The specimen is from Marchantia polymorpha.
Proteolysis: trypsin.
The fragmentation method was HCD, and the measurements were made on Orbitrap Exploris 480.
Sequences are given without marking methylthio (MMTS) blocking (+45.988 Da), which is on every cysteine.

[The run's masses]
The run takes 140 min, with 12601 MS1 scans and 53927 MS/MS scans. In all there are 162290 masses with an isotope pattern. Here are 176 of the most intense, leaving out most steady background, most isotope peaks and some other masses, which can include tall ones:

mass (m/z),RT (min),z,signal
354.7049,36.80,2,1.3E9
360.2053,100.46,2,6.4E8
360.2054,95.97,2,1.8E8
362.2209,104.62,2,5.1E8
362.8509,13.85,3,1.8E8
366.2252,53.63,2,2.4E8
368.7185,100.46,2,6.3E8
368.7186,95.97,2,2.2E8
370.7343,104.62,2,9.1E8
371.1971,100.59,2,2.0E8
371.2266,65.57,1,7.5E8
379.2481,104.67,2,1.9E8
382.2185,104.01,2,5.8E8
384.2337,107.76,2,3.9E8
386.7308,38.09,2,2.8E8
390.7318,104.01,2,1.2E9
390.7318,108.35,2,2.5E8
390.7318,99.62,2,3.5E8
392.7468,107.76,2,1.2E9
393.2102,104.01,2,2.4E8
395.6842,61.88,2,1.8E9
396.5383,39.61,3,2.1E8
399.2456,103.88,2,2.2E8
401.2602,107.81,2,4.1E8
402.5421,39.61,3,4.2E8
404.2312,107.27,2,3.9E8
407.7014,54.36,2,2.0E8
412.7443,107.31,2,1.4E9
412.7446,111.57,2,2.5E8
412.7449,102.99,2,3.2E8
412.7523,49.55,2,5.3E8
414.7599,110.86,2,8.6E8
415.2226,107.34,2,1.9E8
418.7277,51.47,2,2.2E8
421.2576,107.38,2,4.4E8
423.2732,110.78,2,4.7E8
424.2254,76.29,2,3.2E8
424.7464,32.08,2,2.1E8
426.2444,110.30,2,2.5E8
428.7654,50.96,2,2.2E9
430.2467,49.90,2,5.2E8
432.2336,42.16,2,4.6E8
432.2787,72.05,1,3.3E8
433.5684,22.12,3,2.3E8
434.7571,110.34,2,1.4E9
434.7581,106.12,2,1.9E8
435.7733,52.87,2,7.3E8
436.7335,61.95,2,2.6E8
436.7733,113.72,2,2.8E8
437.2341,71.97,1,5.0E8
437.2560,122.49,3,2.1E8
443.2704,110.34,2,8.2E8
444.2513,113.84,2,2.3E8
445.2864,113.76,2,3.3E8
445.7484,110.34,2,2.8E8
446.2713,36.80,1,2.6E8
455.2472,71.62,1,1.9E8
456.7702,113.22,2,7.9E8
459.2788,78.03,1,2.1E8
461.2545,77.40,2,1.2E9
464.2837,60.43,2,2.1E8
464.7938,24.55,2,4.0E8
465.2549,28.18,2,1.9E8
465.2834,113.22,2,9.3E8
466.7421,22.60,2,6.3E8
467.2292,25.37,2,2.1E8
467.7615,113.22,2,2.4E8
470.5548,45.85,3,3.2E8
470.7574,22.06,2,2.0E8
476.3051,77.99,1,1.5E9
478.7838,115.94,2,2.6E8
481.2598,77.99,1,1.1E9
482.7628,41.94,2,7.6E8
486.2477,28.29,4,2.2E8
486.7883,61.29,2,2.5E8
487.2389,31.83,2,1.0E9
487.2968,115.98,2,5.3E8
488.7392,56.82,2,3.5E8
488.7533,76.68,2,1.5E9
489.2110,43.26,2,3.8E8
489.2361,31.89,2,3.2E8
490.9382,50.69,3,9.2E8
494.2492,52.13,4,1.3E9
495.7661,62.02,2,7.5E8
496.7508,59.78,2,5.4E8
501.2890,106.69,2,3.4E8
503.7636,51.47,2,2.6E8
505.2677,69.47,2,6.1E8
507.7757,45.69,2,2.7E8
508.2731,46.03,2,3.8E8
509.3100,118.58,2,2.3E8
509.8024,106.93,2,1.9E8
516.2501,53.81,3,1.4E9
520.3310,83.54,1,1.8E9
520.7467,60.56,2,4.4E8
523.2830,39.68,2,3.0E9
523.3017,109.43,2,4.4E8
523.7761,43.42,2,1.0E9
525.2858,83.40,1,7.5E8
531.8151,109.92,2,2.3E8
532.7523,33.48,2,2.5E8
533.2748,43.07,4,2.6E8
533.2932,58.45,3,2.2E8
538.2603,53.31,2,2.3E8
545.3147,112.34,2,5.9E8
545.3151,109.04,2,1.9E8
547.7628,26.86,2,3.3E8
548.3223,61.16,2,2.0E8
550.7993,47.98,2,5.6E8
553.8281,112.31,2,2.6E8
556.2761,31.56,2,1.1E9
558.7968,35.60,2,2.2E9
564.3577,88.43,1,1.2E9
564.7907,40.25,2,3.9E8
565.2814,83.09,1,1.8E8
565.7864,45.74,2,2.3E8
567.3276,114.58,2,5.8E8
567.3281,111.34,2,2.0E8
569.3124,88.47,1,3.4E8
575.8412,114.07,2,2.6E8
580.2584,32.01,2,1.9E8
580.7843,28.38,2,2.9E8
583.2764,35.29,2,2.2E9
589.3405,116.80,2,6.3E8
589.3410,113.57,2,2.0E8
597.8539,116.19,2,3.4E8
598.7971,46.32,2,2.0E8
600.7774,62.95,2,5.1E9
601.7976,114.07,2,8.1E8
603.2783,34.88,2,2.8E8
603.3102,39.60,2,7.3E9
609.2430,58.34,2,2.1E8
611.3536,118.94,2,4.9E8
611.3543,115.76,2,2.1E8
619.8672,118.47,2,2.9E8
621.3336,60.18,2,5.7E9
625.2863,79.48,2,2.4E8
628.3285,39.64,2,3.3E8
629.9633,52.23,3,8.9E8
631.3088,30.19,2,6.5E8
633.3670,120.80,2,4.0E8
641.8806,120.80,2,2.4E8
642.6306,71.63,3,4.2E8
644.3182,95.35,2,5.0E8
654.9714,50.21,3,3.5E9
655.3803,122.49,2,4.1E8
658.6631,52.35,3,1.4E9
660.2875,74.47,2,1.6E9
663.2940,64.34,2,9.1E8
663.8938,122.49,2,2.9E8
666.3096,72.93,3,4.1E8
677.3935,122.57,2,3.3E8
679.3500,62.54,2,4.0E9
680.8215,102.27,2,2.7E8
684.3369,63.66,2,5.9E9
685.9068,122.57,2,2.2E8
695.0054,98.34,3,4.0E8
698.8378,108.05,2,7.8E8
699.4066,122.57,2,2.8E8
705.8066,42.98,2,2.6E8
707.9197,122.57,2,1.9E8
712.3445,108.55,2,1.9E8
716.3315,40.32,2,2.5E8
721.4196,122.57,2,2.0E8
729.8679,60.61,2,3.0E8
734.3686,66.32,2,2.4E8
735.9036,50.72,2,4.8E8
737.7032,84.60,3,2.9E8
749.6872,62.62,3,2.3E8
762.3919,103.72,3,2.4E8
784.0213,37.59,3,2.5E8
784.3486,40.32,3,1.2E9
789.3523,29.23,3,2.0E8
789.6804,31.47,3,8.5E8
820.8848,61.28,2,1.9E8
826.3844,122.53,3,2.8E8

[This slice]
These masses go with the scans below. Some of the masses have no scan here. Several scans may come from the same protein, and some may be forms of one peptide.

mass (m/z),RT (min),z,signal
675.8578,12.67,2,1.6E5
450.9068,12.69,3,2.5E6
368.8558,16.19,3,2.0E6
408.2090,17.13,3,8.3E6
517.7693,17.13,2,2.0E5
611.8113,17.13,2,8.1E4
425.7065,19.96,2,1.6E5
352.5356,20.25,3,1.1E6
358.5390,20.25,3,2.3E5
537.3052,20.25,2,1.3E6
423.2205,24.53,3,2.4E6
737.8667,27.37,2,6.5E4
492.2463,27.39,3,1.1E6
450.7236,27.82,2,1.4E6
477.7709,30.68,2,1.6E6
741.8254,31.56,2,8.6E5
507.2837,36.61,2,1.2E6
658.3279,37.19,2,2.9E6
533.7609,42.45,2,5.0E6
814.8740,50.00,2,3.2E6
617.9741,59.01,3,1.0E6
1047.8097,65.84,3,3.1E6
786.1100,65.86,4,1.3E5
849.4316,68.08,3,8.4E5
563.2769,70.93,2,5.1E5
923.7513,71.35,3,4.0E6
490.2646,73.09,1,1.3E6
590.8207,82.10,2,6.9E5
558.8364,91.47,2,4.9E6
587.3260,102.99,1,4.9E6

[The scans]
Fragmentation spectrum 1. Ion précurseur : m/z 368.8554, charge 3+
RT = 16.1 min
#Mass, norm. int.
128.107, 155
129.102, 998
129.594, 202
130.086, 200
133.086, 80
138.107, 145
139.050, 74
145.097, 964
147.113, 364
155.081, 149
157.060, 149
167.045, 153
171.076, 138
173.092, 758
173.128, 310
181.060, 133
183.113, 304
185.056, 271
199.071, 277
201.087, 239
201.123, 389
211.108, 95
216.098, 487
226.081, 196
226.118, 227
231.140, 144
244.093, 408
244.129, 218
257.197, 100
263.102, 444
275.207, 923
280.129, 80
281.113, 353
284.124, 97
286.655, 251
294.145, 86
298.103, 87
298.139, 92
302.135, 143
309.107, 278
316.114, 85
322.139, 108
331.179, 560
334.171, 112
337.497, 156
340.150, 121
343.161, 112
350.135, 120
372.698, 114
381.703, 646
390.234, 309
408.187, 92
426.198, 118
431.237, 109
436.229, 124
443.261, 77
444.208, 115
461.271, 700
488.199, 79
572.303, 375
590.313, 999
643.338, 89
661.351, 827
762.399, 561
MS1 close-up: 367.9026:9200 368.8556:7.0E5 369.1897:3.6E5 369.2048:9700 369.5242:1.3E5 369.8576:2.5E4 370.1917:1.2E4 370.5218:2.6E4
Peaks accounted for: 147.113 y1, 461.271 y4, 231.140 y4^2, 590.313 y5, 661.351 y6, 331.179 y6^2, 444.208 b4, 129.102 y1-H2O, 130.086 y1-NH3, 244.129 y2-H2O, 443.261 y4-H2O, 572.303 y5-H2O, 286.655 y5-H2O^2, 643.338 y6-H2O, 426.198 b4-H2O
Possible sequences:
- EKEGAEKADK, medium
From: Chromatin assembly factor 1 subunit A dimerization domain-containing protein (AXG93_2818s1260, A0A176VXA5), if the peptide is right

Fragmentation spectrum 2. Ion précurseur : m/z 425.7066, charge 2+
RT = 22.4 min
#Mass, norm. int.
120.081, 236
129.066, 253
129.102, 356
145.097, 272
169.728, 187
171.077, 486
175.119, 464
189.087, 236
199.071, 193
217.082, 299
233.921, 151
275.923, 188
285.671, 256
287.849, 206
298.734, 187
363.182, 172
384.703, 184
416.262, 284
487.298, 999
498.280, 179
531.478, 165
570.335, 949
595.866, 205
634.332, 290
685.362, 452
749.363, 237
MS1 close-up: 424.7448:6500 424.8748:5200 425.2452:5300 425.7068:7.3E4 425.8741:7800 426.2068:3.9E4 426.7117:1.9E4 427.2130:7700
Peaks accounted for: 175.119 y1, 416.262 y3, 487.298 y4, 634.332 y5, 749.363 y6, 217.082 b2, 570.335 y5-CH4SO, 685.362 y6-CH4SO, 199.071 b2-H2O, 189.087 a2
Possible sequences:
- TDM(ox)AQIR, high
From: t-SNARE coiled-coil homology domain-containing protein (Mp_7g13190, A0AAF6BZ30)

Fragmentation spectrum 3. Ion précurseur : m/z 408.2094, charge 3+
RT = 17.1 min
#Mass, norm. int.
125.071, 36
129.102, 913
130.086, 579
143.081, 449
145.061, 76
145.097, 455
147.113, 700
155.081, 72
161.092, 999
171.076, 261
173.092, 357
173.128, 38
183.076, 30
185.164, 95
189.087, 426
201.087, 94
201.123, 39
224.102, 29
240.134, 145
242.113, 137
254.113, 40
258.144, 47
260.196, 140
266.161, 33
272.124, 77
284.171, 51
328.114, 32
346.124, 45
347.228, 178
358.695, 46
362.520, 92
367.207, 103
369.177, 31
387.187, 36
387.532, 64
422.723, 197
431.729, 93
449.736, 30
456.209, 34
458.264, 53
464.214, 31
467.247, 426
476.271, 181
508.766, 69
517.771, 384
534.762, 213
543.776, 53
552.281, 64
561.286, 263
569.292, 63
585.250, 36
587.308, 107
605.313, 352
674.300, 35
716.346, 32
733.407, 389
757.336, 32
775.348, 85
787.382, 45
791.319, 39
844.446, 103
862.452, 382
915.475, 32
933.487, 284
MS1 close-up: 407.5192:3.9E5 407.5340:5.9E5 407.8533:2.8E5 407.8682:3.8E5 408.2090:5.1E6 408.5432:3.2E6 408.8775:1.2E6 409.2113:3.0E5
Peaks accounted for: 147.113 y1, 260.196 y2, 347.228 y3, 476.271 y4, 605.313 y5, 733.407 y6, 367.207 y6^2, 862.452 y7, 431.729 y7^2, 933.487 y8, 467.247 y8^2, 517.771 y9^2, 561.286 y10^2, 189.087 b2, 129.102 y1-H2O, 130.086 y1-NH3, 458.264 y4-H2O, 587.308 y5-H2O, 358.695 y6-NH3^2, 844.446 y7-H2O, 422.723 y7-H2O^2, 915.475 y8-H2O, 508.766 y9-H2O^2, 552.281 y10-H2O^2, 171.076 b2-H2O, 272.124 b3-H2O, 161.092 a2, 145.097 internal TA-CO, 155.081 internal TA-H2O, 173.092 internal TA, 173.128 internal SL-CO, 183.076 internal AE-H2O, 201.087 internal AE, 201.123 internal SL, 240.134 internal EK-H2O, 258.144 internal EK, 328.114 internal EES-H2O, 346.124 internal EES, 369.177 internal EKE-H2O, 387.187 internal EKE
Possible sequences:
- TSTAEKEESLK, high
From: Diacylglycerol kinase (Mp_1g28540, A0AAF6AV93)

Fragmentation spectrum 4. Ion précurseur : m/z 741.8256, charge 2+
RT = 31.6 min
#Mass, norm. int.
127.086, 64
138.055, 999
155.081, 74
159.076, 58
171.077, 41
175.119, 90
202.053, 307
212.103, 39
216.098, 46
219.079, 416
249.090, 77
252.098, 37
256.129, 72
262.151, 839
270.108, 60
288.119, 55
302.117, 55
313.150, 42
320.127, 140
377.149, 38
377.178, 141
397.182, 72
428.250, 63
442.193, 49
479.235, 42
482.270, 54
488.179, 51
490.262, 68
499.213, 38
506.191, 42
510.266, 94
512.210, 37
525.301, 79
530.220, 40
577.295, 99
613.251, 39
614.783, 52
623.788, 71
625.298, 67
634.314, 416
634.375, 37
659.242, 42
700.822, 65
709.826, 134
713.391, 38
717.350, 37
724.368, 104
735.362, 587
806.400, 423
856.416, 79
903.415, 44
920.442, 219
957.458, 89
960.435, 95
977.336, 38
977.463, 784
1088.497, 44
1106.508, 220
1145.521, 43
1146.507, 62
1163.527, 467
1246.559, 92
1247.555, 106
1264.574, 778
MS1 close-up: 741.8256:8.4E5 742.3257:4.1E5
Peaks accounted for: 175.119 y1, 262.151 y2, 377.178 y3, 490.262 y4, 577.295 y5, 634.314 y6, 735.362 y7, 806.400 y8, 920.442 y9, 977.463 y10, 1106.508 y11, 1163.527 y12, 1264.574 y13, 219.079 b2, 320.127 b3, 377.149 b4, 506.191 b5, 717.350 y7-H2O, 903.415 y9-NH3, 960.435 y10-NH3, 1088.497 y11-H2O, 1145.521 y12-H2O, 1146.507 y12-NH3, 1246.559 y13-H2O, 1247.555 y13-NH3, 623.788 y13-H2O^2, 155.081 b2-CH4SO, 256.129 b3-CH4SO, 302.117 b3-H2O, 313.150 b4-CH4SO, 442.193 b5-CH4SO, 488.179 b5-H2O, 499.213 b6-CH4SO, 659.242 b7-H2O, 709.826 parent-CH4SO^2, 159.076 internal TG, 249.090 internal M(ox)T, 270.108 internal TGE-H2O, 288.119 internal TGE
Possible sequences:
- AM(ox)TGEGNATGSLDSR, high
From: Tubulin gamma chain (AXG93_3891s1020, A0A176WLS3)

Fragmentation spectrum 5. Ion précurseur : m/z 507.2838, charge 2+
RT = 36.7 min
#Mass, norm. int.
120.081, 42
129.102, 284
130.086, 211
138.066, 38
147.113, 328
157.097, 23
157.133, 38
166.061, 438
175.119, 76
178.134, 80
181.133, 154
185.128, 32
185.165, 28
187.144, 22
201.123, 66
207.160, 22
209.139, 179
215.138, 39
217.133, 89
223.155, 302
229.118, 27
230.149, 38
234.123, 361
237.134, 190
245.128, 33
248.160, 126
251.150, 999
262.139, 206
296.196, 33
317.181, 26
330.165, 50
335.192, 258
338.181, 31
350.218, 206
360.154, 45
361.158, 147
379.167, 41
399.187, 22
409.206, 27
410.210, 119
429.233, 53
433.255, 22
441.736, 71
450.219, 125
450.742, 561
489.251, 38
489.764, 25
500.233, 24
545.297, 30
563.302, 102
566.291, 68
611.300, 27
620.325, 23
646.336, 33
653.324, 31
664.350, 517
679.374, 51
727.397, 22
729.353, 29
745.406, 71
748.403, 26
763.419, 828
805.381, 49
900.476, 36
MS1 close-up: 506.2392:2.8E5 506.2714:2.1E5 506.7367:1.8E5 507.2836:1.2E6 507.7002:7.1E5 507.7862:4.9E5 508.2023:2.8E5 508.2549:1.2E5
Peaks accounted for: 147.113 y1, 248.160 y2, 335.192 y3, 450.219 y4, 563.302 y5, 664.350 y6, 763.419 y7, 900.476 y8, 450.742 y8^2, 251.150 b2, 350.218 b3, 679.374 b6, 129.102 y1-H2O, 130.086 y1-NH3, 230.149 y2-H2O, 317.181 y3-H2O, 545.297 y5-H2O, 646.336 y6-H2O, 745.406 y7-H2O, 441.736 y8-H2O^2, 433.255 b4-H2O, 217.133 b4-H2O^2, 748.403 b7-H2O, 223.155 a2, 187.144 internal TL-CO, 201.123 internal VT, 209.139 internal HV-CO, 215.138 internal TL, 229.118 internal LD, 237.134 internal HV, 330.165 internal TLD, 338.181 internal HVT, 429.233 internal VTLD
Possible sequences:
- LHVTLDSTK, high
From: non-specific serine/threonine protein kinase (Mp_3g15720, A0AAF6B169)

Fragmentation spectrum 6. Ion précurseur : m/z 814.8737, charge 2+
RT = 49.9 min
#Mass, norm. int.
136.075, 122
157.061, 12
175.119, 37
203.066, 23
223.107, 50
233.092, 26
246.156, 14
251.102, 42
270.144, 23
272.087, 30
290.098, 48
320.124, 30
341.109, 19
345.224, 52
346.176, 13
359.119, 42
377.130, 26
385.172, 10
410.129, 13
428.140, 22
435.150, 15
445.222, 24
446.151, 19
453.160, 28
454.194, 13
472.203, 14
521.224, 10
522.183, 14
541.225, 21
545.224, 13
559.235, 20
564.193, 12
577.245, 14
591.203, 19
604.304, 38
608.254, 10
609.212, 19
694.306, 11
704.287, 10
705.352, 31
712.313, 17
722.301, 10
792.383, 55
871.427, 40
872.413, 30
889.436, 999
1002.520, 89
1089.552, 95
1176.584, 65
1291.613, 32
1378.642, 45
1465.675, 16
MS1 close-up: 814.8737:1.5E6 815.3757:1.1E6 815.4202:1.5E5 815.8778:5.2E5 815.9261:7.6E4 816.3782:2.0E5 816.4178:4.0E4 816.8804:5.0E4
Peaks accounted for: 175.119 y1, 246.156 y2, 345.224 y3, 604.304 y6, 705.352 y7, 792.383 y8, 889.436 y9, 445.222 y9^2, 1002.520 y10, 1089.552 y11, 1176.584 y12, 1291.613 y13, 1378.642 y14, 1465.675 y15, 251.102 b2, 453.160 b4, 871.427 y9-H2O, 872.413 y9-NH3, 233.092 b2-H2O, 320.124 b3-H2O, 435.150 b4-H2O, 522.183 b5-H2O, 609.212 b6-H2O, 722.301 b7-H2O, 223.107 a2, 203.066 internal SD, 272.087 internal SSD-H2O, 290.098 internal SSD, 377.130 internal SSDS, 136.075 immonium Y
Possible sequences:
- YSSDSSLPSTGSDVAR, high
From: non-specific serine/threonine protein kinase (Mp_3g15720, A0AAF6B169)

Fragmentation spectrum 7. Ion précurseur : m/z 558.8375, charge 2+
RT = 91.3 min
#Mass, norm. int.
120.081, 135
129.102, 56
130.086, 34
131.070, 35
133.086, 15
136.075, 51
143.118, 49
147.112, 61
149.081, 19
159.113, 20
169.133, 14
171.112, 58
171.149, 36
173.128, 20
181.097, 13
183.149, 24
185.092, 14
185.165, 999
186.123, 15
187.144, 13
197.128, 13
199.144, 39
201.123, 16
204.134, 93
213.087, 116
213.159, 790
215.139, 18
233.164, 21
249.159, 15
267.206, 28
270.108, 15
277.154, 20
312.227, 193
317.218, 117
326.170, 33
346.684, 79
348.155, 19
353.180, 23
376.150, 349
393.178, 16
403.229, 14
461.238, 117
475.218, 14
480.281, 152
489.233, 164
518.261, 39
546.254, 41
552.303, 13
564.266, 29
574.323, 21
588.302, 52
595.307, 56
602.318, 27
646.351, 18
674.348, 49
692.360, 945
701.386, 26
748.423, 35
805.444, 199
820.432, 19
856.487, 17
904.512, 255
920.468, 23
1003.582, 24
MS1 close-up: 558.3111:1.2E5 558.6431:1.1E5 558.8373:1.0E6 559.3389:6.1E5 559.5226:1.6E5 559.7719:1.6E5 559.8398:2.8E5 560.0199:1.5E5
Peaks accounted for: 147.112 y1, 204.134 y2, 317.218 y3, 480.281 y4, 595.307 y5, 692.360 y6, 346.684 y6^2, 805.444 y7, 403.229 y7^2, 904.512 y8, 1003.582 y9, 213.159 b2, 312.227 b3, 129.102 y1-H2O, 130.086 y1-NH3, 186.123 y2-H2O, 674.348 y6-H2O, 185.165 a2, 143.118 internal LG-CO, 171.112 internal LG, 171.149 internal VV-CO, 185.092 internal PD-CO, 199.144 internal VV, 213.087 internal PD, 249.159 internal YL-CO, 277.154 internal YL, 326.170 internal IPD, 376.150 internal PDY, 489.233 internal IPDY, 546.254 internal PDYLG, 136.075 immonium Y
Possible sequences:
- LVVIPDYLGK, high
From: Diacylglycerol kinase (Mp_1g28540, A0AAF6AV93)

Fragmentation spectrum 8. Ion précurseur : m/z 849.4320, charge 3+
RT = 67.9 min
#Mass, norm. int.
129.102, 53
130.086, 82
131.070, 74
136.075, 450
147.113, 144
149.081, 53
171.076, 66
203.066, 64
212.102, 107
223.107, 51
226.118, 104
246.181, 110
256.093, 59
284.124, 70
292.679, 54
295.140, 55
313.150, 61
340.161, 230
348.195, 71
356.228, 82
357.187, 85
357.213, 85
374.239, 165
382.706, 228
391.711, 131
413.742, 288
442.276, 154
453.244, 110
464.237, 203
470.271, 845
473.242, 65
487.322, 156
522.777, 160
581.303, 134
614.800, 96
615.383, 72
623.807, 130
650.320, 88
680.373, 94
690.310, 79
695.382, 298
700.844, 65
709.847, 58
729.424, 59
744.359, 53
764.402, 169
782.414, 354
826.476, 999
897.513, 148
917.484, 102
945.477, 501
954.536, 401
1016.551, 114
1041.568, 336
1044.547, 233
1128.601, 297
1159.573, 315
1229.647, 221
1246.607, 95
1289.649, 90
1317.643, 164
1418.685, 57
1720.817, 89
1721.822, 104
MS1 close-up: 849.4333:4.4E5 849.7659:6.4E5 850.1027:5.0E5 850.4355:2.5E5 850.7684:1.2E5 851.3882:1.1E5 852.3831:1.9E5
Peaks accounted for: 147.113 y1, 246.181 y2, 374.239 y3, 487.322 y4, 615.383 y5, 729.424 y6, 826.476 y7, 413.742 y7^2, 897.513 y8, 954.536 y9, 1041.568 y10, 1128.601 y11, 1229.647 y12, 357.187 b3, 470.271 b4, 695.382 b6, 348.195 b6^2, 782.414 b7, 391.711 b7^2, 945.477 b8, 473.242 b8^2, 1044.547 b9, 522.777 b9^2, 1159.573 b10, 1246.607 b11, 623.807 b11^2, 1317.643 b12, 1418.685 b13, 709.847 b13^2, 1720.817 b17, 129.102 y1-H2O, 130.086 y1-NH3, 356.228 y3-H2O, 357.213 y3-NH3, 340.161 b3-NH3, 453.244 b4-NH3, 764.402 b7-H2O, 382.706 b7-H2O^2, 464.237 b8-H2O^2, 614.800 b11-H2O^2, 650.320 b12-H2O^2, 700.844 b13-H2O^2, 744.359 b14-H2O^2, 442.276 a4, 917.484 a8, 1016.551 a9, 1289.649 a12, 203.066 internal DS, 212.102 internal PN, 226.118 internal PQ, 295.140 internal PQS-H2O, 313.150 internal PQS, 581.303 internal PNQIQ, 680.373 internal PNQIQV, 690.310 internal PQSYVD, 136.075 immonium Y, 1721.822 b17 M+1
Possible sequences:
- REALPQSYVDSATSSGAPNQIQVK, high
From: Diacylglycerol kinase (Mp_1g28540, A0AAF6AV93)

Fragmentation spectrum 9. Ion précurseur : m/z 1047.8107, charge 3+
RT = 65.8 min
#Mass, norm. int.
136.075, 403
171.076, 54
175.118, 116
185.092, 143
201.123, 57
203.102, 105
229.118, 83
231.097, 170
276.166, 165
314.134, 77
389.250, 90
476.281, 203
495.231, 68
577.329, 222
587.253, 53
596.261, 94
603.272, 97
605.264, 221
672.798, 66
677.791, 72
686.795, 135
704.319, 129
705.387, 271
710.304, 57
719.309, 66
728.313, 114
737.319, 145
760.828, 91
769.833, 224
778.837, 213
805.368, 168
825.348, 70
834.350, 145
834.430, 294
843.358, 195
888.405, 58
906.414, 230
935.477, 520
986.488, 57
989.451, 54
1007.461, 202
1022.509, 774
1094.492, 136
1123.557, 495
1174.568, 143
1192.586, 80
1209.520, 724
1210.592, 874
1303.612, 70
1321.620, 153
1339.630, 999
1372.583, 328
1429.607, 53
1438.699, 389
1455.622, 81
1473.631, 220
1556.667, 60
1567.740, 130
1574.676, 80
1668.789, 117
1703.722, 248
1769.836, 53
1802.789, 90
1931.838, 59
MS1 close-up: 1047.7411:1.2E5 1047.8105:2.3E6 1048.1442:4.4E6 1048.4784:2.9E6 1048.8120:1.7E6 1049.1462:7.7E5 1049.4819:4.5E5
Peaks accounted for: 175.118 y1, 276.166 y2, 389.250 y3, 476.281 y4, 577.329 y5, 705.387 y6, 834.430 y7, 935.477 y8, 1022.509 y9, 1123.557 y10, 1210.592 y11, 1339.630 y12, 1438.699 y13, 1567.740 y14, 1668.789 y15, 1769.836 y16, 603.272 b5, 704.319 b6, 805.368 b7, 906.414 b8, 1007.461 b9, 1094.492 b10, 1209.520 b11, 605.264 b11^2, 1372.583 b12, 686.795 b12^2, 1473.631 b13, 737.319 b13^2, 1574.676 b14, 1703.722 b15, 1802.789 b16, 1931.838 b17, 1192.586 y11-H2O, 1321.620 y12-H2O, 888.405 b8-H2O, 989.451 b9-H2O, 495.231 b9-H2O^2, 596.261 b11-H2O^2, 677.791 b12-H2O^2, 1455.622 b13-H2O, 728.313 b13-H2O^2, 1556.667 b14-H2O, 778.837 b14-H2O^2, 843.358 b15-H2O^2, 185.092 internal TT-H2O, 201.123 internal SL, 203.102 internal TT, 229.118 internal EV, 231.097 internal TE, 136.075 immonium Y
Possible sequences:
- TDRTETTTTSDYTTEVESTSTEQTSLTR, high
From: Diacylglycerol kinase (Mp_1g28540, A0AAF6AV93)

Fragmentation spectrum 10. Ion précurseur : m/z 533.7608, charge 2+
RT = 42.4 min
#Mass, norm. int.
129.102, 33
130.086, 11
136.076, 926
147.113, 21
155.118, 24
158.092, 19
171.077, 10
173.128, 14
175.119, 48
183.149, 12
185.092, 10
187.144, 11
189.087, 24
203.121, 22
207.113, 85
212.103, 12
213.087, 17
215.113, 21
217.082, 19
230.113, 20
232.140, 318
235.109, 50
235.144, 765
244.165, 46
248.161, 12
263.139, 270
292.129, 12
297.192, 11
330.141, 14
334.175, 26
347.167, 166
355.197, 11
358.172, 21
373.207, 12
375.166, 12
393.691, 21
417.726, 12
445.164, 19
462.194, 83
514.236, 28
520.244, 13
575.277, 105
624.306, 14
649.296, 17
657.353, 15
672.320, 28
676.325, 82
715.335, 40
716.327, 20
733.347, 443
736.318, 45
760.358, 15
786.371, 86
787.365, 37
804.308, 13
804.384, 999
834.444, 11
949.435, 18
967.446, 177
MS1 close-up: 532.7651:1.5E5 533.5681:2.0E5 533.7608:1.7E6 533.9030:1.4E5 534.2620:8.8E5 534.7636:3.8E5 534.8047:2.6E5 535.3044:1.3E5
Peaks accounted for: 175.119 y1, 232.140 y2, 347.167 y3, 462.194 y4, 575.277 y5, 676.325 y6, 733.347 y7, 804.384 y8, 967.446 y9, 263.139 b2, 334.175 b3, 158.092 y1-NH3, 215.113 y2-NH3, 330.141 y3-NH3, 445.164 y4-NH3, 715.335 y7-H2O, 716.327 y7-NH3, 358.172 y7-H2O^2, 786.371 y8-H2O, 393.691 y8-H2O^2, 949.435 y9-H2O, 235.144 a2, 207.113 internal YA-CO, 212.103 internal AGT-H2O, 230.113 internal AGT, 235.109 internal YA, 292.129 internal YAG, 136.076 immonium Y
Possible sequences:
- VYAGTLDDGR, high
From: non-specific serine/threonine protein kinase (Mp_3g15720, A0AAF6B169)

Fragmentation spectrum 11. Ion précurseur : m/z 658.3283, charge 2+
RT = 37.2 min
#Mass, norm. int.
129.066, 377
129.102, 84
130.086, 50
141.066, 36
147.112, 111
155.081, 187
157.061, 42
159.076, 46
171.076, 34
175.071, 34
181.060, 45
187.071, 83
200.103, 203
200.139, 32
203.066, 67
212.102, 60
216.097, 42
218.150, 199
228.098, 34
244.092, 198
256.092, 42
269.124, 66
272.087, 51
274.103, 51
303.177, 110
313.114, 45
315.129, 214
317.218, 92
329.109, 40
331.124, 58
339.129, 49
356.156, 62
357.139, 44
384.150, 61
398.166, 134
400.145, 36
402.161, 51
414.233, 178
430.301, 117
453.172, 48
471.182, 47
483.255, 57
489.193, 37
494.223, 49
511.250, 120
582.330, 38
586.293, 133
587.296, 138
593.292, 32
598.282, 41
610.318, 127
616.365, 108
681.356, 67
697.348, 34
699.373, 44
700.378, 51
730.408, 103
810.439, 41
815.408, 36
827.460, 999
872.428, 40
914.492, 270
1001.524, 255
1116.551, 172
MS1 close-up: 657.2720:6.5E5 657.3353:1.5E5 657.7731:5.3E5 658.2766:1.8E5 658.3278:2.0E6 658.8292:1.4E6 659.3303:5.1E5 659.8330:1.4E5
Peaks accounted for: 147.112 y1, 218.150 y2, 317.218 y3, 430.301 y4, 616.365 y6, 730.408 y7, 827.460 y8, 414.233 y8^2, 914.492 y9, 1001.524 y10, 1116.551 y11, 129.066 b2, 200.103 b3, 315.129 b4, 402.161 b5, 489.193 b6, 129.102 y1-H2O, 130.086 y1-NH3, 200.139 y2-H2O, 810.439 y8-NH3, 384.150 b5-H2O, 471.182 b6-H2O, 157.061 internal SS-H2O, 159.076 internal AD-CO, 175.071 internal SS, 187.071 internal AD, 203.066 internal DS, 212.102 internal PN, 244.092 internal GAD, 256.092 internal ADS-H2O, 269.124 internal PNG, 274.103 internal ADS, 331.124 internal GADS, 356.156 internal SPNG, 398.166 internal PNGE, 511.250 internal PNGEL, 610.318 internal PNGELV
Possible sequences:
- AGADSSPNGELVAK, high
From: Diacylglycerol kinase (Mp_1g28540, A0AAF6AV93)

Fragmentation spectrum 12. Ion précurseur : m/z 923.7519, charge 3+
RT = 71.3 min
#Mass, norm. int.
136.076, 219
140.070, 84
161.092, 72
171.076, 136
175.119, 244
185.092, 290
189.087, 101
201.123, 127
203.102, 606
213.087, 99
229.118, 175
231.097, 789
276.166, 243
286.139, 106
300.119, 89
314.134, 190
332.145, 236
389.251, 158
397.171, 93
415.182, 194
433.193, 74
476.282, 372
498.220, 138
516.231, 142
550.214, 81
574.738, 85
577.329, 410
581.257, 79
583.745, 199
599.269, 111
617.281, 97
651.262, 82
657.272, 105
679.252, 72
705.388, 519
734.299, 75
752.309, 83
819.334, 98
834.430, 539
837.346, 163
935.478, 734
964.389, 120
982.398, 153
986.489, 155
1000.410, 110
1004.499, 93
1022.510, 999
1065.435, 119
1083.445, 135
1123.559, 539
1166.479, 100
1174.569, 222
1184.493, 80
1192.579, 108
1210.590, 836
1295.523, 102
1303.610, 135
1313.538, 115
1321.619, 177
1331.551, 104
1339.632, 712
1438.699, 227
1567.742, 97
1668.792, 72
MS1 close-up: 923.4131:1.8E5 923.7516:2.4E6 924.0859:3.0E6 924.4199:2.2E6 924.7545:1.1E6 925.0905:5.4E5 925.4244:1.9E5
Compared with scan 9, this peptide measures about 372.18 Da lighter. The peaks in common include scan 9's y8, y9, y10, y11, y12, y13, y14 and y15. Moved by the same mass: that scan's b5 to 231.097 (b2 here), b6 to 332.145 (b3 here), b7 to 433.193 (b4 here), b11 to 837.346 (b8 here), b12 to 1000.410 (b9 here).
Peaks accounted for: 175.119 y1, 276.166 y2, 389.251 y3, 476.282 y4, 577.329 y5, 705.388 y6, 834.430 y7, 935.478 y8, 1022.510 y9, 1123.559 y10, 1210.590 y11, 1339.632 y12, 1438.699 y13, 1567.742 y14, 1668.792 y15, 231.097 b2, 332.145 b3, 433.193 b4, 837.346 b8, 1000.410 b9, 1331.551 b12, 1004.499 y9-H2O, 1192.579 y11-H2O, 1321.619 y12-H2O, 213.087 b2-H2O, 314.134 b3-H2O, 415.182 b4-H2O, 516.231 b5-H2O, 617.281 b6-H2O, 819.334 b8-H2O, 982.398 b9-H2O, 1083.445 b10-H2O, 1184.493 b11-H2O, 1313.538 b12-H2O, 203.102 a2, 161.092 internal TS-CO, 171.076 internal TS-H2O, 189.087 internal TS, 201.123 internal SL, 229.118 internal EV, 136.076 immonium Y
Possible sequences:
- TETTTTSDYTTEVESTSTEQTSLTR, high
From: Diacylglycerol kinase (Mp_1g28540, A0AAF6AV93)

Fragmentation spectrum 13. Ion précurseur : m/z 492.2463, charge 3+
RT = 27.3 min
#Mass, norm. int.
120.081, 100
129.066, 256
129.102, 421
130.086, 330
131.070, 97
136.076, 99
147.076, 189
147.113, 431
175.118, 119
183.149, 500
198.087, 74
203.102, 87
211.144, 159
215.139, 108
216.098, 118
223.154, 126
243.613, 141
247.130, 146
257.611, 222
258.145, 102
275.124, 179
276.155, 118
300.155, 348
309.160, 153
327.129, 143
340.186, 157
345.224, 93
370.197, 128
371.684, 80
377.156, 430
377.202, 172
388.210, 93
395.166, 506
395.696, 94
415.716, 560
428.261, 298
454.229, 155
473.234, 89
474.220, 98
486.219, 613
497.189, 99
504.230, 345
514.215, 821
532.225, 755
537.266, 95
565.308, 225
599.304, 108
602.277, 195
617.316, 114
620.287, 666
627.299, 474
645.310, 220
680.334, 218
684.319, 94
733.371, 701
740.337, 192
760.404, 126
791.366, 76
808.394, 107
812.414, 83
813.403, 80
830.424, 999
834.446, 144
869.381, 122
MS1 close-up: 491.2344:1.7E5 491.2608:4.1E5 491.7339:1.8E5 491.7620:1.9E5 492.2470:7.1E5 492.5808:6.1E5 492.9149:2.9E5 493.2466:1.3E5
Peaks accounted for: 147.113 y1, 276.155 y2, 377.202 y3, 620.287 y5, 733.371 y6, 830.424 y7, 415.716 y7^2, 395.166 b3, 198.087 b3^2, 532.225 b4, 645.310 b5, 371.684 b6^2, 129.102 y1-H2O, 130.086 y1-NH3, 258.145 y2-H2O, 473.234 y4-H2O, 474.220 y4-NH3, 602.277 y5-H2O, 812.414 y7-H2O, 813.403 y7-NH3, 377.156 b3-H2O, 514.215 b4-H2O, 257.611 b4-H2O^2, 627.299 b5-H2O, 504.230 a4, 617.316 a5, 183.149 internal IP-CO, 211.144 internal IP, 216.098 internal NT, 247.130 internal HH-CO, 275.124 internal HH, 340.186 internal PLE, 388.210 internal HHI, 454.229 internal PLEN, 684.319 internal PLENTE
Possible sequences:
- EQHHIPLENTEK, high
From: Diacylglycerol kinase (Mp_1g28540, A0AAF6AV93)

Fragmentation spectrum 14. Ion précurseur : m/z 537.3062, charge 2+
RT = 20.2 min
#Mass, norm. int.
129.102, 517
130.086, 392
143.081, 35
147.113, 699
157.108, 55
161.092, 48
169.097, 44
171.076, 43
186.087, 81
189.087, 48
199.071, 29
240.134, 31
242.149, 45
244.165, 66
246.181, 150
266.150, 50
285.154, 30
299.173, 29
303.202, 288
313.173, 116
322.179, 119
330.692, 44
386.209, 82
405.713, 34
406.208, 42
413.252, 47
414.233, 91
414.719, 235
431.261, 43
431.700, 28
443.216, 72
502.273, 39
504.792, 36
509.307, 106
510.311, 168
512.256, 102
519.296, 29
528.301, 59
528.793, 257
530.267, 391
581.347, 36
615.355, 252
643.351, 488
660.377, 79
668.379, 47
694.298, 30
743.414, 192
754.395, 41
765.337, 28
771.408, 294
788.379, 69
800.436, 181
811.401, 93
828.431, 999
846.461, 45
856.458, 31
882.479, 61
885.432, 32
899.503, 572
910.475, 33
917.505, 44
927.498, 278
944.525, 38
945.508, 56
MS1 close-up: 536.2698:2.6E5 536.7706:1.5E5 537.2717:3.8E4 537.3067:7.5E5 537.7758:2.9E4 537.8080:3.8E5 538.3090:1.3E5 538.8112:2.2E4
Peaks accounted for: 147.113 y1, 246.181 y2, 303.202 y3, 431.261 y4, 846.461 y9, 917.505 y10, 530.267 b6, 643.351 b7, 322.179 b7^2, 771.408 b8, 828.431 b9, 414.719 b9^2, 927.498 b10, 129.102 y1-H2O, 130.086 y1-NH3, 413.252 y4-H2O, 414.233 y4-NH3, 512.256 b6-H2O, 313.173 b7-H2O^2, 811.401 b9-NH3, 405.713 b9-H2O^2, 406.208 b9-NH3^2, 910.475 b10-NH3, 502.273 a6, 615.355 a7, 743.414 a8, 800.436 a9, 899.503 a10, 528.301 parent-H2O^2, 528.793 parent-NH3^2, 186.087 internal QG, 242.149 internal LQ, 285.154 internal QGV, 299.173 internal LQG
Possible sequences:
- RASAGSLQGVK, high
From: non-specific serine/threonine protein kinase (Mp_3g15720, A0AAF6B169)

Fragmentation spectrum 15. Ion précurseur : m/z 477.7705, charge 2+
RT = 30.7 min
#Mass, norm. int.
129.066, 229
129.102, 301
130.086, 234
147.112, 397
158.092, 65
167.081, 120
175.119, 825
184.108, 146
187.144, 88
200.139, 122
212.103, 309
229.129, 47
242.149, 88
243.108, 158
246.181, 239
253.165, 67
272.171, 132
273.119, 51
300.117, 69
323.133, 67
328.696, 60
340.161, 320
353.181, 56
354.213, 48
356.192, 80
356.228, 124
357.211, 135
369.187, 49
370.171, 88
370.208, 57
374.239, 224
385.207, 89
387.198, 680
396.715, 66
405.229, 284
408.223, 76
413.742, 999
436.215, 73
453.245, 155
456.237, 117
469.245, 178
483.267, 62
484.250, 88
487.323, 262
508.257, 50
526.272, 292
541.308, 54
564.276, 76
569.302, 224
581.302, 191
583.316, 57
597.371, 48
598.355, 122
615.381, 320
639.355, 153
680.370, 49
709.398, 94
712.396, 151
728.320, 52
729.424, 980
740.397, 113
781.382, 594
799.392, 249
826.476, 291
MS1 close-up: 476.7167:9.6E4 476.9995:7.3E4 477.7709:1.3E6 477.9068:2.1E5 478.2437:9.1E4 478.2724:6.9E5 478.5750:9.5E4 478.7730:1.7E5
Against scan 8, this peptide measures about 1591.75 Da lighter. The peaks in common include that scan's y1, y2, y3, y4, y5, y6, y7 and y7^2. Shifted by that mass: scan 8's b17 to 129.066 (b2 here).
Peaks accounted for: 147.112 y1, 246.181 y2, 374.239 y3, 487.323 y4, 615.381 y5, 729.424 y6, 826.476 y7, 413.742 y7^2, 129.066 b2, 340.161 b4, 581.302 b6, 129.102 y1-H2O, 130.086 y1-NH3, 356.228 y3-H2O, 357.211 y3-NH3, 598.355 y5-NH3, 712.396 y6-NH3, 405.229 y7-NH3^2, 323.133 b4-NH3, 564.276 b6-NH3, 184.108 internal PN-CO, 212.103 internal PN, 242.149 internal QI, 243.108 internal NQ, 356.192 internal NQI, 370.208 internal QIQ, 453.245 internal PNQI, 484.250 internal NQIQ, 680.370 internal PNQIQV
Possible sequences:
- GAPNQIQVK, high
From: Diacylglycerol kinase (Mp_1g28540, A0AAF6AV93)

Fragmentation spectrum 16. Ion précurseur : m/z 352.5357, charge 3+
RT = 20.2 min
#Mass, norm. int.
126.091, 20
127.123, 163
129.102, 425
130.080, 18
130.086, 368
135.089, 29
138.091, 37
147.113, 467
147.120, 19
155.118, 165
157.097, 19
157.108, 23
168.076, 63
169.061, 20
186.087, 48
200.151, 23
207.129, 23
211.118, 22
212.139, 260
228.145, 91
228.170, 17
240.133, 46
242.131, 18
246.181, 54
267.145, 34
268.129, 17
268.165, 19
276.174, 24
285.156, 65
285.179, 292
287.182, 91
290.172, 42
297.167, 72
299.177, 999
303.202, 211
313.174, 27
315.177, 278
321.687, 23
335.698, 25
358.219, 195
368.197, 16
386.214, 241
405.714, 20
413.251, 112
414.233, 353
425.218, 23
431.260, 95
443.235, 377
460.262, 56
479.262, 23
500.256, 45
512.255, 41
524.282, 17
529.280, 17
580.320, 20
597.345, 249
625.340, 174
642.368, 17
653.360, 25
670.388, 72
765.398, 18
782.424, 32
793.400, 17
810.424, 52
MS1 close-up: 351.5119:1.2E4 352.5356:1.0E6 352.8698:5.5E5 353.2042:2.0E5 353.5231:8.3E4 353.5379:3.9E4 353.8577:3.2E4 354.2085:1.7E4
Compared with scan 14, the neutral mass is about 18.01 Da lighter. Recurring here: that scan's y1, y2, y3 and y4. Moved by the same mass, divided by the ion's charge: that scan's b6 to 512.255, b7 to 625.340, b7^2 to 313.174, b9 to 810.424, b9^2 to 405.714.
Peaks accounted for: 147.113 y1, 246.181 y2, 303.202 y3, 431.260 y4, 670.388 y7, 335.698 y7^2, 228.145 b2, 315.177 b3, 386.214 b4, 443.235 b5, 512.255 b6, 625.340 b7, 313.174 b7^2, 810.424 b9, 405.714 b9^2, 129.102 y1-H2O, 130.086 y1-NH3, 228.170 y2-H2O, 413.251 y4-H2O, 414.233 y4-NH3, 653.360 y7-NH3, 211.118 b2-NH3, 297.167 b3-H2O, 368.197 b8-H2O^2, 793.400 b9-NH3, 200.151 a2, 287.182 a3, 358.219 a4, 597.345 a7, 782.424 a9, 157.097 internal GV, 186.087 internal QG, 240.133 internal GS(-h2o)L, 285.156 internal QGV
Possible sequences:
- RASAGS(-h2o)LQGVK, fairly high
From: non-specific serine/threonine protein kinase (Mp_3g15720, A0AAF6B169)

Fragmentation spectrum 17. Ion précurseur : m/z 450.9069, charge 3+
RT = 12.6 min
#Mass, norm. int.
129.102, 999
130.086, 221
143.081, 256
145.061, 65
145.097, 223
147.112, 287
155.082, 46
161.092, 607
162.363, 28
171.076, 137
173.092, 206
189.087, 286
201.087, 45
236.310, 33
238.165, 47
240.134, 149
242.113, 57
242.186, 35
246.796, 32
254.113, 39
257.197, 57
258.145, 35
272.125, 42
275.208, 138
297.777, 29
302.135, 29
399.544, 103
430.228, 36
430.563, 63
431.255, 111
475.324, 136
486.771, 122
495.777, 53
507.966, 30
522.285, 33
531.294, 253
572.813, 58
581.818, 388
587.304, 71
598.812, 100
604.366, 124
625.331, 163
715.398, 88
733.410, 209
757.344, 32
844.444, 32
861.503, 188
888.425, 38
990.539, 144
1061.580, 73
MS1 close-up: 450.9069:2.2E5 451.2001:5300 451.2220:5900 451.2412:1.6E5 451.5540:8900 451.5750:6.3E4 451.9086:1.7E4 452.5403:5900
Against scan 3, the neutral mass is about 128.09 Da heavier. Shared peaks include scan 3's b2 and y1. Shifted by that mass, divided by the ion's charge: that scan's y3 to 475.324 (y4 here), y4 to 604.366 (y5 here), y5 to 733.410 (y6 here), y6 to 861.503 (y7 here), y6^2 to 431.255 (y7^2 here).
Peaks accounted for: 147.112 y1, 275.208 y2, 475.324 y4, 238.165 y4^2, 604.366 y5, 733.410 y6, 861.503 y7, 431.255 y7^2, 990.539 y8, 495.777 y8^2, 1061.580 y9, 531.294 y9^2, 581.818 y10^2, 625.331 y11^2, 189.087 b2, 129.102 y1-H2O, 130.086 y1-NH3, 257.197 y2-H2O, 715.398 y6-H2O, 486.771 y8-H2O^2, 522.285 y9-H2O^2, 572.813 y10-H2O^2, 171.076 b2-H2O, 272.125 b3-H2O, 161.092 a2, 145.097 internal TA-CO, 155.082 internal TA-H2O, 173.092 internal TA, 201.087 internal AE, 240.134 internal EK-H2O, 242.186 internal LK, 258.145 internal EK, 302.135 internal TAE, 430.228 internal TAEK
Possible sequences:
- TSTAEKEESLKK, high
From: Diacylglycerol kinase (Mp_1g28540, A0AAF6AV93)

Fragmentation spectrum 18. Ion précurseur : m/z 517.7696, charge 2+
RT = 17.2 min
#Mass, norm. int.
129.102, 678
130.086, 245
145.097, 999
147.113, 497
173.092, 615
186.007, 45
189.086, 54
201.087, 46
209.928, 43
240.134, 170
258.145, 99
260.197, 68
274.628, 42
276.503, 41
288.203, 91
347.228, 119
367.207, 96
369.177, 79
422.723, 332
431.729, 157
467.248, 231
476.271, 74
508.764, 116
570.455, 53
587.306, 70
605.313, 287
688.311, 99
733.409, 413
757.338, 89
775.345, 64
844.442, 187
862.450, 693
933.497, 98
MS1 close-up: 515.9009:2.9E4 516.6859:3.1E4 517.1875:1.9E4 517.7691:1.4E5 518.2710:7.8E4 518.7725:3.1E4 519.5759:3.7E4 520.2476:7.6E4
Compared with scan 3, the neutral mass is about 188.08 Da lighter. The two peak together, so the shorter may have broken off the longer in the ion source. Recurring here: that scan's y3, y4, y5, y6, y6^2, y7, y7^2 and y8^2.
Peaks accounted for: 147.113 y1, 260.197 y2, 347.228 y3, 476.271 y4, 605.313 y5, 733.409 y6, 367.207 y6^2, 862.450 y7, 431.729 y7^2, 467.248 y8^2, 173.092 b2, 688.311 b6, 775.345 b7, 129.102 y1-H2O, 130.086 y1-NH3, 587.306 y5-H2O, 844.442 y7-H2O, 422.723 y7-H2O^2, 757.338 b7-H2O, 145.097 a2, 508.764 parent-H2O^2, 201.087 internal AE, 240.134 internal EK-H2O, 258.145 internal EK
Possible sequences:
- TAEKEESLK, high
From: Diacylglycerol kinase (Mp_1g28540, A0AAF6AV93)

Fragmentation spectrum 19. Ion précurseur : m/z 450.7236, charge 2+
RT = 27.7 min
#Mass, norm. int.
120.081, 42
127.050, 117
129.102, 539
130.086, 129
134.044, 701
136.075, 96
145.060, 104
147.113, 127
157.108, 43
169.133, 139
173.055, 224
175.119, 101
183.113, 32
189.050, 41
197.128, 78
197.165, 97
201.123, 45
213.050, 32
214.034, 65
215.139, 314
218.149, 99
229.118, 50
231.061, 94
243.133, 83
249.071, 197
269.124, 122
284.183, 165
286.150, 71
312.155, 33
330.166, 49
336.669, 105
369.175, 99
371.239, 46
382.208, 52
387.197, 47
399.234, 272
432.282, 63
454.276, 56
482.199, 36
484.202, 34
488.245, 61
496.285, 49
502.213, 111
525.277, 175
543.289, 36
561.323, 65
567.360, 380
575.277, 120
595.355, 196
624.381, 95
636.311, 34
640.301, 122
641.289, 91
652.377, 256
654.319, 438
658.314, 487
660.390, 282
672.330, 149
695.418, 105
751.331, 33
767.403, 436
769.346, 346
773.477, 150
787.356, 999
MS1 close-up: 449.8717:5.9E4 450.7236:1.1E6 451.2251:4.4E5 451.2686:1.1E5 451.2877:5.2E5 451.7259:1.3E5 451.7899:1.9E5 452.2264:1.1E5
Peaks accounted for: 175.119 y1, 387.197 y3, 488.245 y4, 575.277 y5, 672.330 y6, 336.669 y6^2, 787.356 y7, 229.118 b2, 157.108 y1-H2O, 654.319 y6-H2O, 769.346 y7-H2O, 201.123 a2
Possible sequences:
- LDPSTPDR, fairly high
From: Spindle and kinetochore-associated protein 3 (Mp_6g19880, A0AAF6BTZ0)
Likely co-fragmented peptide: KIVETLAK, charge 2, m/z 451.29; its peaks: 147.113 y1, 218.149 y2, 432.282 y4, 561.323 y5, 660.390 y6, 773.477 y7

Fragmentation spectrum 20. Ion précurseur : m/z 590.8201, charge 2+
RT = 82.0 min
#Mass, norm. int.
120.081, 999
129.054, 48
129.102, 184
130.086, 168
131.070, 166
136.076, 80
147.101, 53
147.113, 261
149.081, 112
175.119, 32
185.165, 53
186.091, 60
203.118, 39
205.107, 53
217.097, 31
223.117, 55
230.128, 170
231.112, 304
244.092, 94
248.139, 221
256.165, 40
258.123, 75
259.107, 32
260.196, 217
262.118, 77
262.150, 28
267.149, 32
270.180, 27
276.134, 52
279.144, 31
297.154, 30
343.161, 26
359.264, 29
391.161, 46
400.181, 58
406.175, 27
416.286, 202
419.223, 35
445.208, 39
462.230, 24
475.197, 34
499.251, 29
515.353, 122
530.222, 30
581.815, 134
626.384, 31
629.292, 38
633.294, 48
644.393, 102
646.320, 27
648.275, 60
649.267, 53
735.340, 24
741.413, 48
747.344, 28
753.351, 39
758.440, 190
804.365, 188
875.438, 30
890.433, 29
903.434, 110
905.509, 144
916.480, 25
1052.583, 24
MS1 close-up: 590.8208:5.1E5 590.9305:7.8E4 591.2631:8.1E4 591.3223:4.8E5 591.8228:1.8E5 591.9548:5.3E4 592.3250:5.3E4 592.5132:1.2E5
Peaks accounted for: 147.113 y1, 260.196 y2, 359.264 y3, 416.286 y4, 515.353 y5, 644.393 y6, 758.440 y7, 905.509 y8, 1052.583 y9, 276.134 b2, 129.102 y1-H2O, 130.086 y1-NH3, 626.384 y6-H2O, 741.413 y7-NH3, 258.123 b2-H2O, 259.107 b2-NH3, 406.175 b3-NH3, 648.275 b5-H2O, 649.267 b5-NH3, 747.344 b6-H2O, 804.365 b7-H2O, 903.434 b8-H2O, 248.139 a2, 581.815 parent-H2O^2, 244.092 internal NE, 256.165 internal VGV, 262.118 internal FN, 270.180 internal GVI, 343.161 internal NEV, 391.161 internal FNE, 400.181 internal NEVG, 120.081 immonium F
Possible sequences:
- QFFNEVGVIK, high
From: t-SNARE coiled-coil homology domain-containing protein (Mp_7g13190, A0AAF6BZ30)

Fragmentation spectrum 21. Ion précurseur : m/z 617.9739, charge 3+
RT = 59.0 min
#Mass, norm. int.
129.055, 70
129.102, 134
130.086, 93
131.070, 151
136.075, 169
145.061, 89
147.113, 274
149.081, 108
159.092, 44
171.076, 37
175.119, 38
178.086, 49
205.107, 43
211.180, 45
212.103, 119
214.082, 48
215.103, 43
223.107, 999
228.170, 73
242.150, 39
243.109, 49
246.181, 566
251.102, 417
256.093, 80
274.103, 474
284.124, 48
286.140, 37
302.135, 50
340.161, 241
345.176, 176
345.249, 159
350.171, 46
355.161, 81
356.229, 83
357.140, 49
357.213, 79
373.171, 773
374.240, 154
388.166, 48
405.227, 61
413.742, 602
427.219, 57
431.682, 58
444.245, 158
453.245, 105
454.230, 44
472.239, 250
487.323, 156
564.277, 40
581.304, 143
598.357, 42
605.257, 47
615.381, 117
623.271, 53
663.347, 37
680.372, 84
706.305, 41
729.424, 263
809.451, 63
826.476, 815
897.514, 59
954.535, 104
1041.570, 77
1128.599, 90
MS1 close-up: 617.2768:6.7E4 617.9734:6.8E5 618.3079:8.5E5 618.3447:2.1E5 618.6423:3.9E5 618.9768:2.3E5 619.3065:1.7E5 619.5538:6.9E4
Compared with scan 8, this peptide measures about 694.37 Da lighter. Shared peaks include that scan's y5, y6, y7, y7^2, y8, y9, y10 and y11. Moved by the same mass: scan 8's b8 to 251.102 (b2 here), b9 to 350.171 (b3 here), b12 to 623.271 (b6 here).
Peaks accounted for: 147.113 y1, 246.181 y2, 374.240 y3, 487.323 y4, 615.381 y5, 729.424 y6, 826.476 y7, 413.742 y7^2, 897.514 y8, 954.535 y9, 1041.570 y10, 1128.599 y11, 251.102 b2, 350.171 b3, 623.271 b6, 129.102 y1-H2O, 130.086 y1-NH3, 228.170 y2-H2O, 356.229 y3-H2O, 357.213 y3-NH3, 598.357 y5-NH3, 809.451 y7-NH3, 405.227 y7-NH3^2, 605.257 b6-H2O, 706.305 b7-H2O, 223.107 a2, 145.061 internal SG, 212.103 internal PN, 215.103 internal VD, 242.150 internal QI, 243.109 internal NQ, 256.093 internal DSA-H2O, 274.103 internal DSA, 284.124 internal VDS-H2O, 302.135 internal VDS, 340.161 internal PNQ, 373.171 internal VDSA, 453.245 internal PNQI, 581.304 internal PNQIQ, 680.372 internal PNQIQV, 136.075 immonium Y
Possible sequences:
- SYVDSATSSGAPNQIQVK, high
From: Diacylglycerol kinase (Mp_1g28540, A0AAF6AV93)

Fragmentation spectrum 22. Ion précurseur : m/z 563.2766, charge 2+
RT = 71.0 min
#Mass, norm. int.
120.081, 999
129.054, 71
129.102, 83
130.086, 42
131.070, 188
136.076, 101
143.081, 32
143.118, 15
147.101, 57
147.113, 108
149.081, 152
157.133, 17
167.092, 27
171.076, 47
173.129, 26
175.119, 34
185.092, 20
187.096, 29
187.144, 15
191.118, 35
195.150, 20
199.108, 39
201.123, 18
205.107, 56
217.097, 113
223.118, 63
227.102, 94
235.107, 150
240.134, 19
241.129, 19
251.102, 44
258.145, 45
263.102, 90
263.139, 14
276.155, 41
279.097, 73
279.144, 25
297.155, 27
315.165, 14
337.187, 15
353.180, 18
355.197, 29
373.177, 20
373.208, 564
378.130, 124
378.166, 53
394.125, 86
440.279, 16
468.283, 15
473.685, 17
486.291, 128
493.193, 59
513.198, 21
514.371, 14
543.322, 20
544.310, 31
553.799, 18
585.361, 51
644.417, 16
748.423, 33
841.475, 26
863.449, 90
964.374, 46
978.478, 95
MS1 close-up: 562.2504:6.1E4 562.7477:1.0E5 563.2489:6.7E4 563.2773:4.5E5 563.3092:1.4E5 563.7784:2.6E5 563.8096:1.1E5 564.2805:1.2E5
Peaks accounted for: 147.113 y1, 276.155 y2, 373.208 y3, 486.291 y4, 585.361 y5, 748.423 y6, 863.449 y7, 978.478 y8, 263.102 b2, 378.130 b3, 129.102 y1-H2O, 130.086 y1-NH3, 258.145 y2-H2O, 355.197 y3-H2O, 468.283 y4-H2O, 235.107 a2, 199.108 internal PE-CO, 227.102 internal PE, 251.102 internal DY-CO, 263.139 internal YV, 279.097 internal DY, 378.166 internal DYV, 394.125 internal DDY, 493.193 internal DDYV, 120.081 immonium F, 136.076 immonium Y
Possible sequences:
- FDDYVLPEK, high
From: non-specific serine/threonine protein kinase (Mp_3g15720, A0AAF6B169)

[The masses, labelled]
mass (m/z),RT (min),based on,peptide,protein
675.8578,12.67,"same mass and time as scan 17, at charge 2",TSTAEKEESLKK,Diacylglycerol kinase (A0AAF6AV93)
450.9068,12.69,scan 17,TSTAEKEESLKK,Diacylglycerol kinase (A0AAF6AV93)
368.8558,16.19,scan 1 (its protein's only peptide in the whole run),EKEGAEKADK (uncertain),"Chromatin assembly factor 1 subunit A dimerization domain-containing protein (A0A176VXA5), if the peptide is right (rests on one peptide)"
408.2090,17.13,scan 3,TSTAEKEESLK,Diacylglycerol kinase (A0AAF6AV93)
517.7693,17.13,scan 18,TAEKEESLK,Diacylglycerol kinase (A0AAF6AV93)
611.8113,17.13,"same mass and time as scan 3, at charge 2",TSTAEKEESLK,Diacylglycerol kinase (A0AAF6AV93)
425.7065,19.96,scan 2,TDM(ox)AQIR,t-SNARE coiled-coil homology domain-containing protein (A0AAF6BZ30)
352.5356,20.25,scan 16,RASAGS(-h2o)LQGVK,non-specific serine/threonine protein kinase (A0AAF6B169)
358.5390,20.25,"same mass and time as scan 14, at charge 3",RASAGSLQGVK,non-specific serine/threonine protein kinase (A0AAF6B169)
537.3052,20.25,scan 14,RASAGSLQGVK,non-specific serine/threonine protein kinase (A0AAF6B169)
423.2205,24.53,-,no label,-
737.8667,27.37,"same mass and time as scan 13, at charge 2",EQHHIPLENTEK,Diacylglycerol kinase (A0AAF6AV93)
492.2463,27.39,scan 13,EQHHIPLENTEK,Diacylglycerol kinase (A0AAF6AV93)
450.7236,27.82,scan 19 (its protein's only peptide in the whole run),LDPSTPDR,Spindle and kinetochore-associated protein 3 (A0AAF6BTZ0) (rests on one peptide)
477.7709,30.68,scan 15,GAPNQIQVK,Diacylglycerol kinase (A0AAF6AV93)
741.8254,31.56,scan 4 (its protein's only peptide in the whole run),AM(ox)TGEGNATGSLDSR,Tubulin gamma chain (A0A176WLS3) (rests on one peptide)
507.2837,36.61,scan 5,LHVTLDSTK,non-specific serine/threonine protein kinase (A0AAF6B169)
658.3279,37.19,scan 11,AGADSSPNGELVAK,Diacylglycerol kinase (A0AAF6AV93)
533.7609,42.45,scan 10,VYAGTLDDGR,non-specific serine/threonine protein kinase (A0AAF6B169)
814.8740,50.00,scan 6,YSSDSSLPSTGSDVAR,non-specific serine/threonine protein kinase (A0AAF6B169)
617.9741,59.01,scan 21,SYVDSATSSGAPNQIQVK,Diacylglycerol kinase (A0AAF6AV93)
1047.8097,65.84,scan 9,TDRTETTTTSDYTTEVESTSTEQTSLTR,Diacylglycerol kinase (A0AAF6AV93)
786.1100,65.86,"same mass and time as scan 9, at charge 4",TDRTETTTTSDYTTEVESTSTEQTSLTR,Diacylglycerol kinase (A0AAF6AV93)
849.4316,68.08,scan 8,REALPQSYVDSATSSGAPNQIQVK,Diacylglycerol kinase (A0AAF6AV93)
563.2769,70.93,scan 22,FDDYVLPEK,non-specific serine/threonine protein kinase (A0AAF6B169)
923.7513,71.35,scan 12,TETTTTSDYTTEVESTSTEQTSLTR,Diacylglycerol kinase (A0AAF6AV93)
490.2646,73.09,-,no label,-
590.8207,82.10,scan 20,QFFNEVGVIK,t-SNARE coiled-coil homology domain-containing protein (A0AAF6BZ30)
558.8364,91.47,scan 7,LVVIPDYLGK,Diacylglycerol kinase (A0AAF6AV93)
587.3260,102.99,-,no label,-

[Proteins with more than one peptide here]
- Scans 2 and 20: 2 peptides of t-SNARE coiled-coil homology domain-containing protein (Mp_7g13190, A0AAF6BZ30). These scans cover residues 49-65 of its 317 residues.
- Scans 3, 7, 8, 9, 11, 12, 13, 15, 17, 18 and 21: 11 peptides of Diacylglycerol kinase (Mp_1g28540, A0AAF6AV93). These scans cover residues 77-114, 143-170, 217-238 and 435-446 of its 667 residues.
- Scans 5, 6, 10, 14, 16 and 22: 5 peptides of non-specific serine/threonine protein kinase (Mp_3g15720, A0AAF6B169). These scans cover residues 198-206, 514-523, 529-539 and 814-838 of its 853 residues.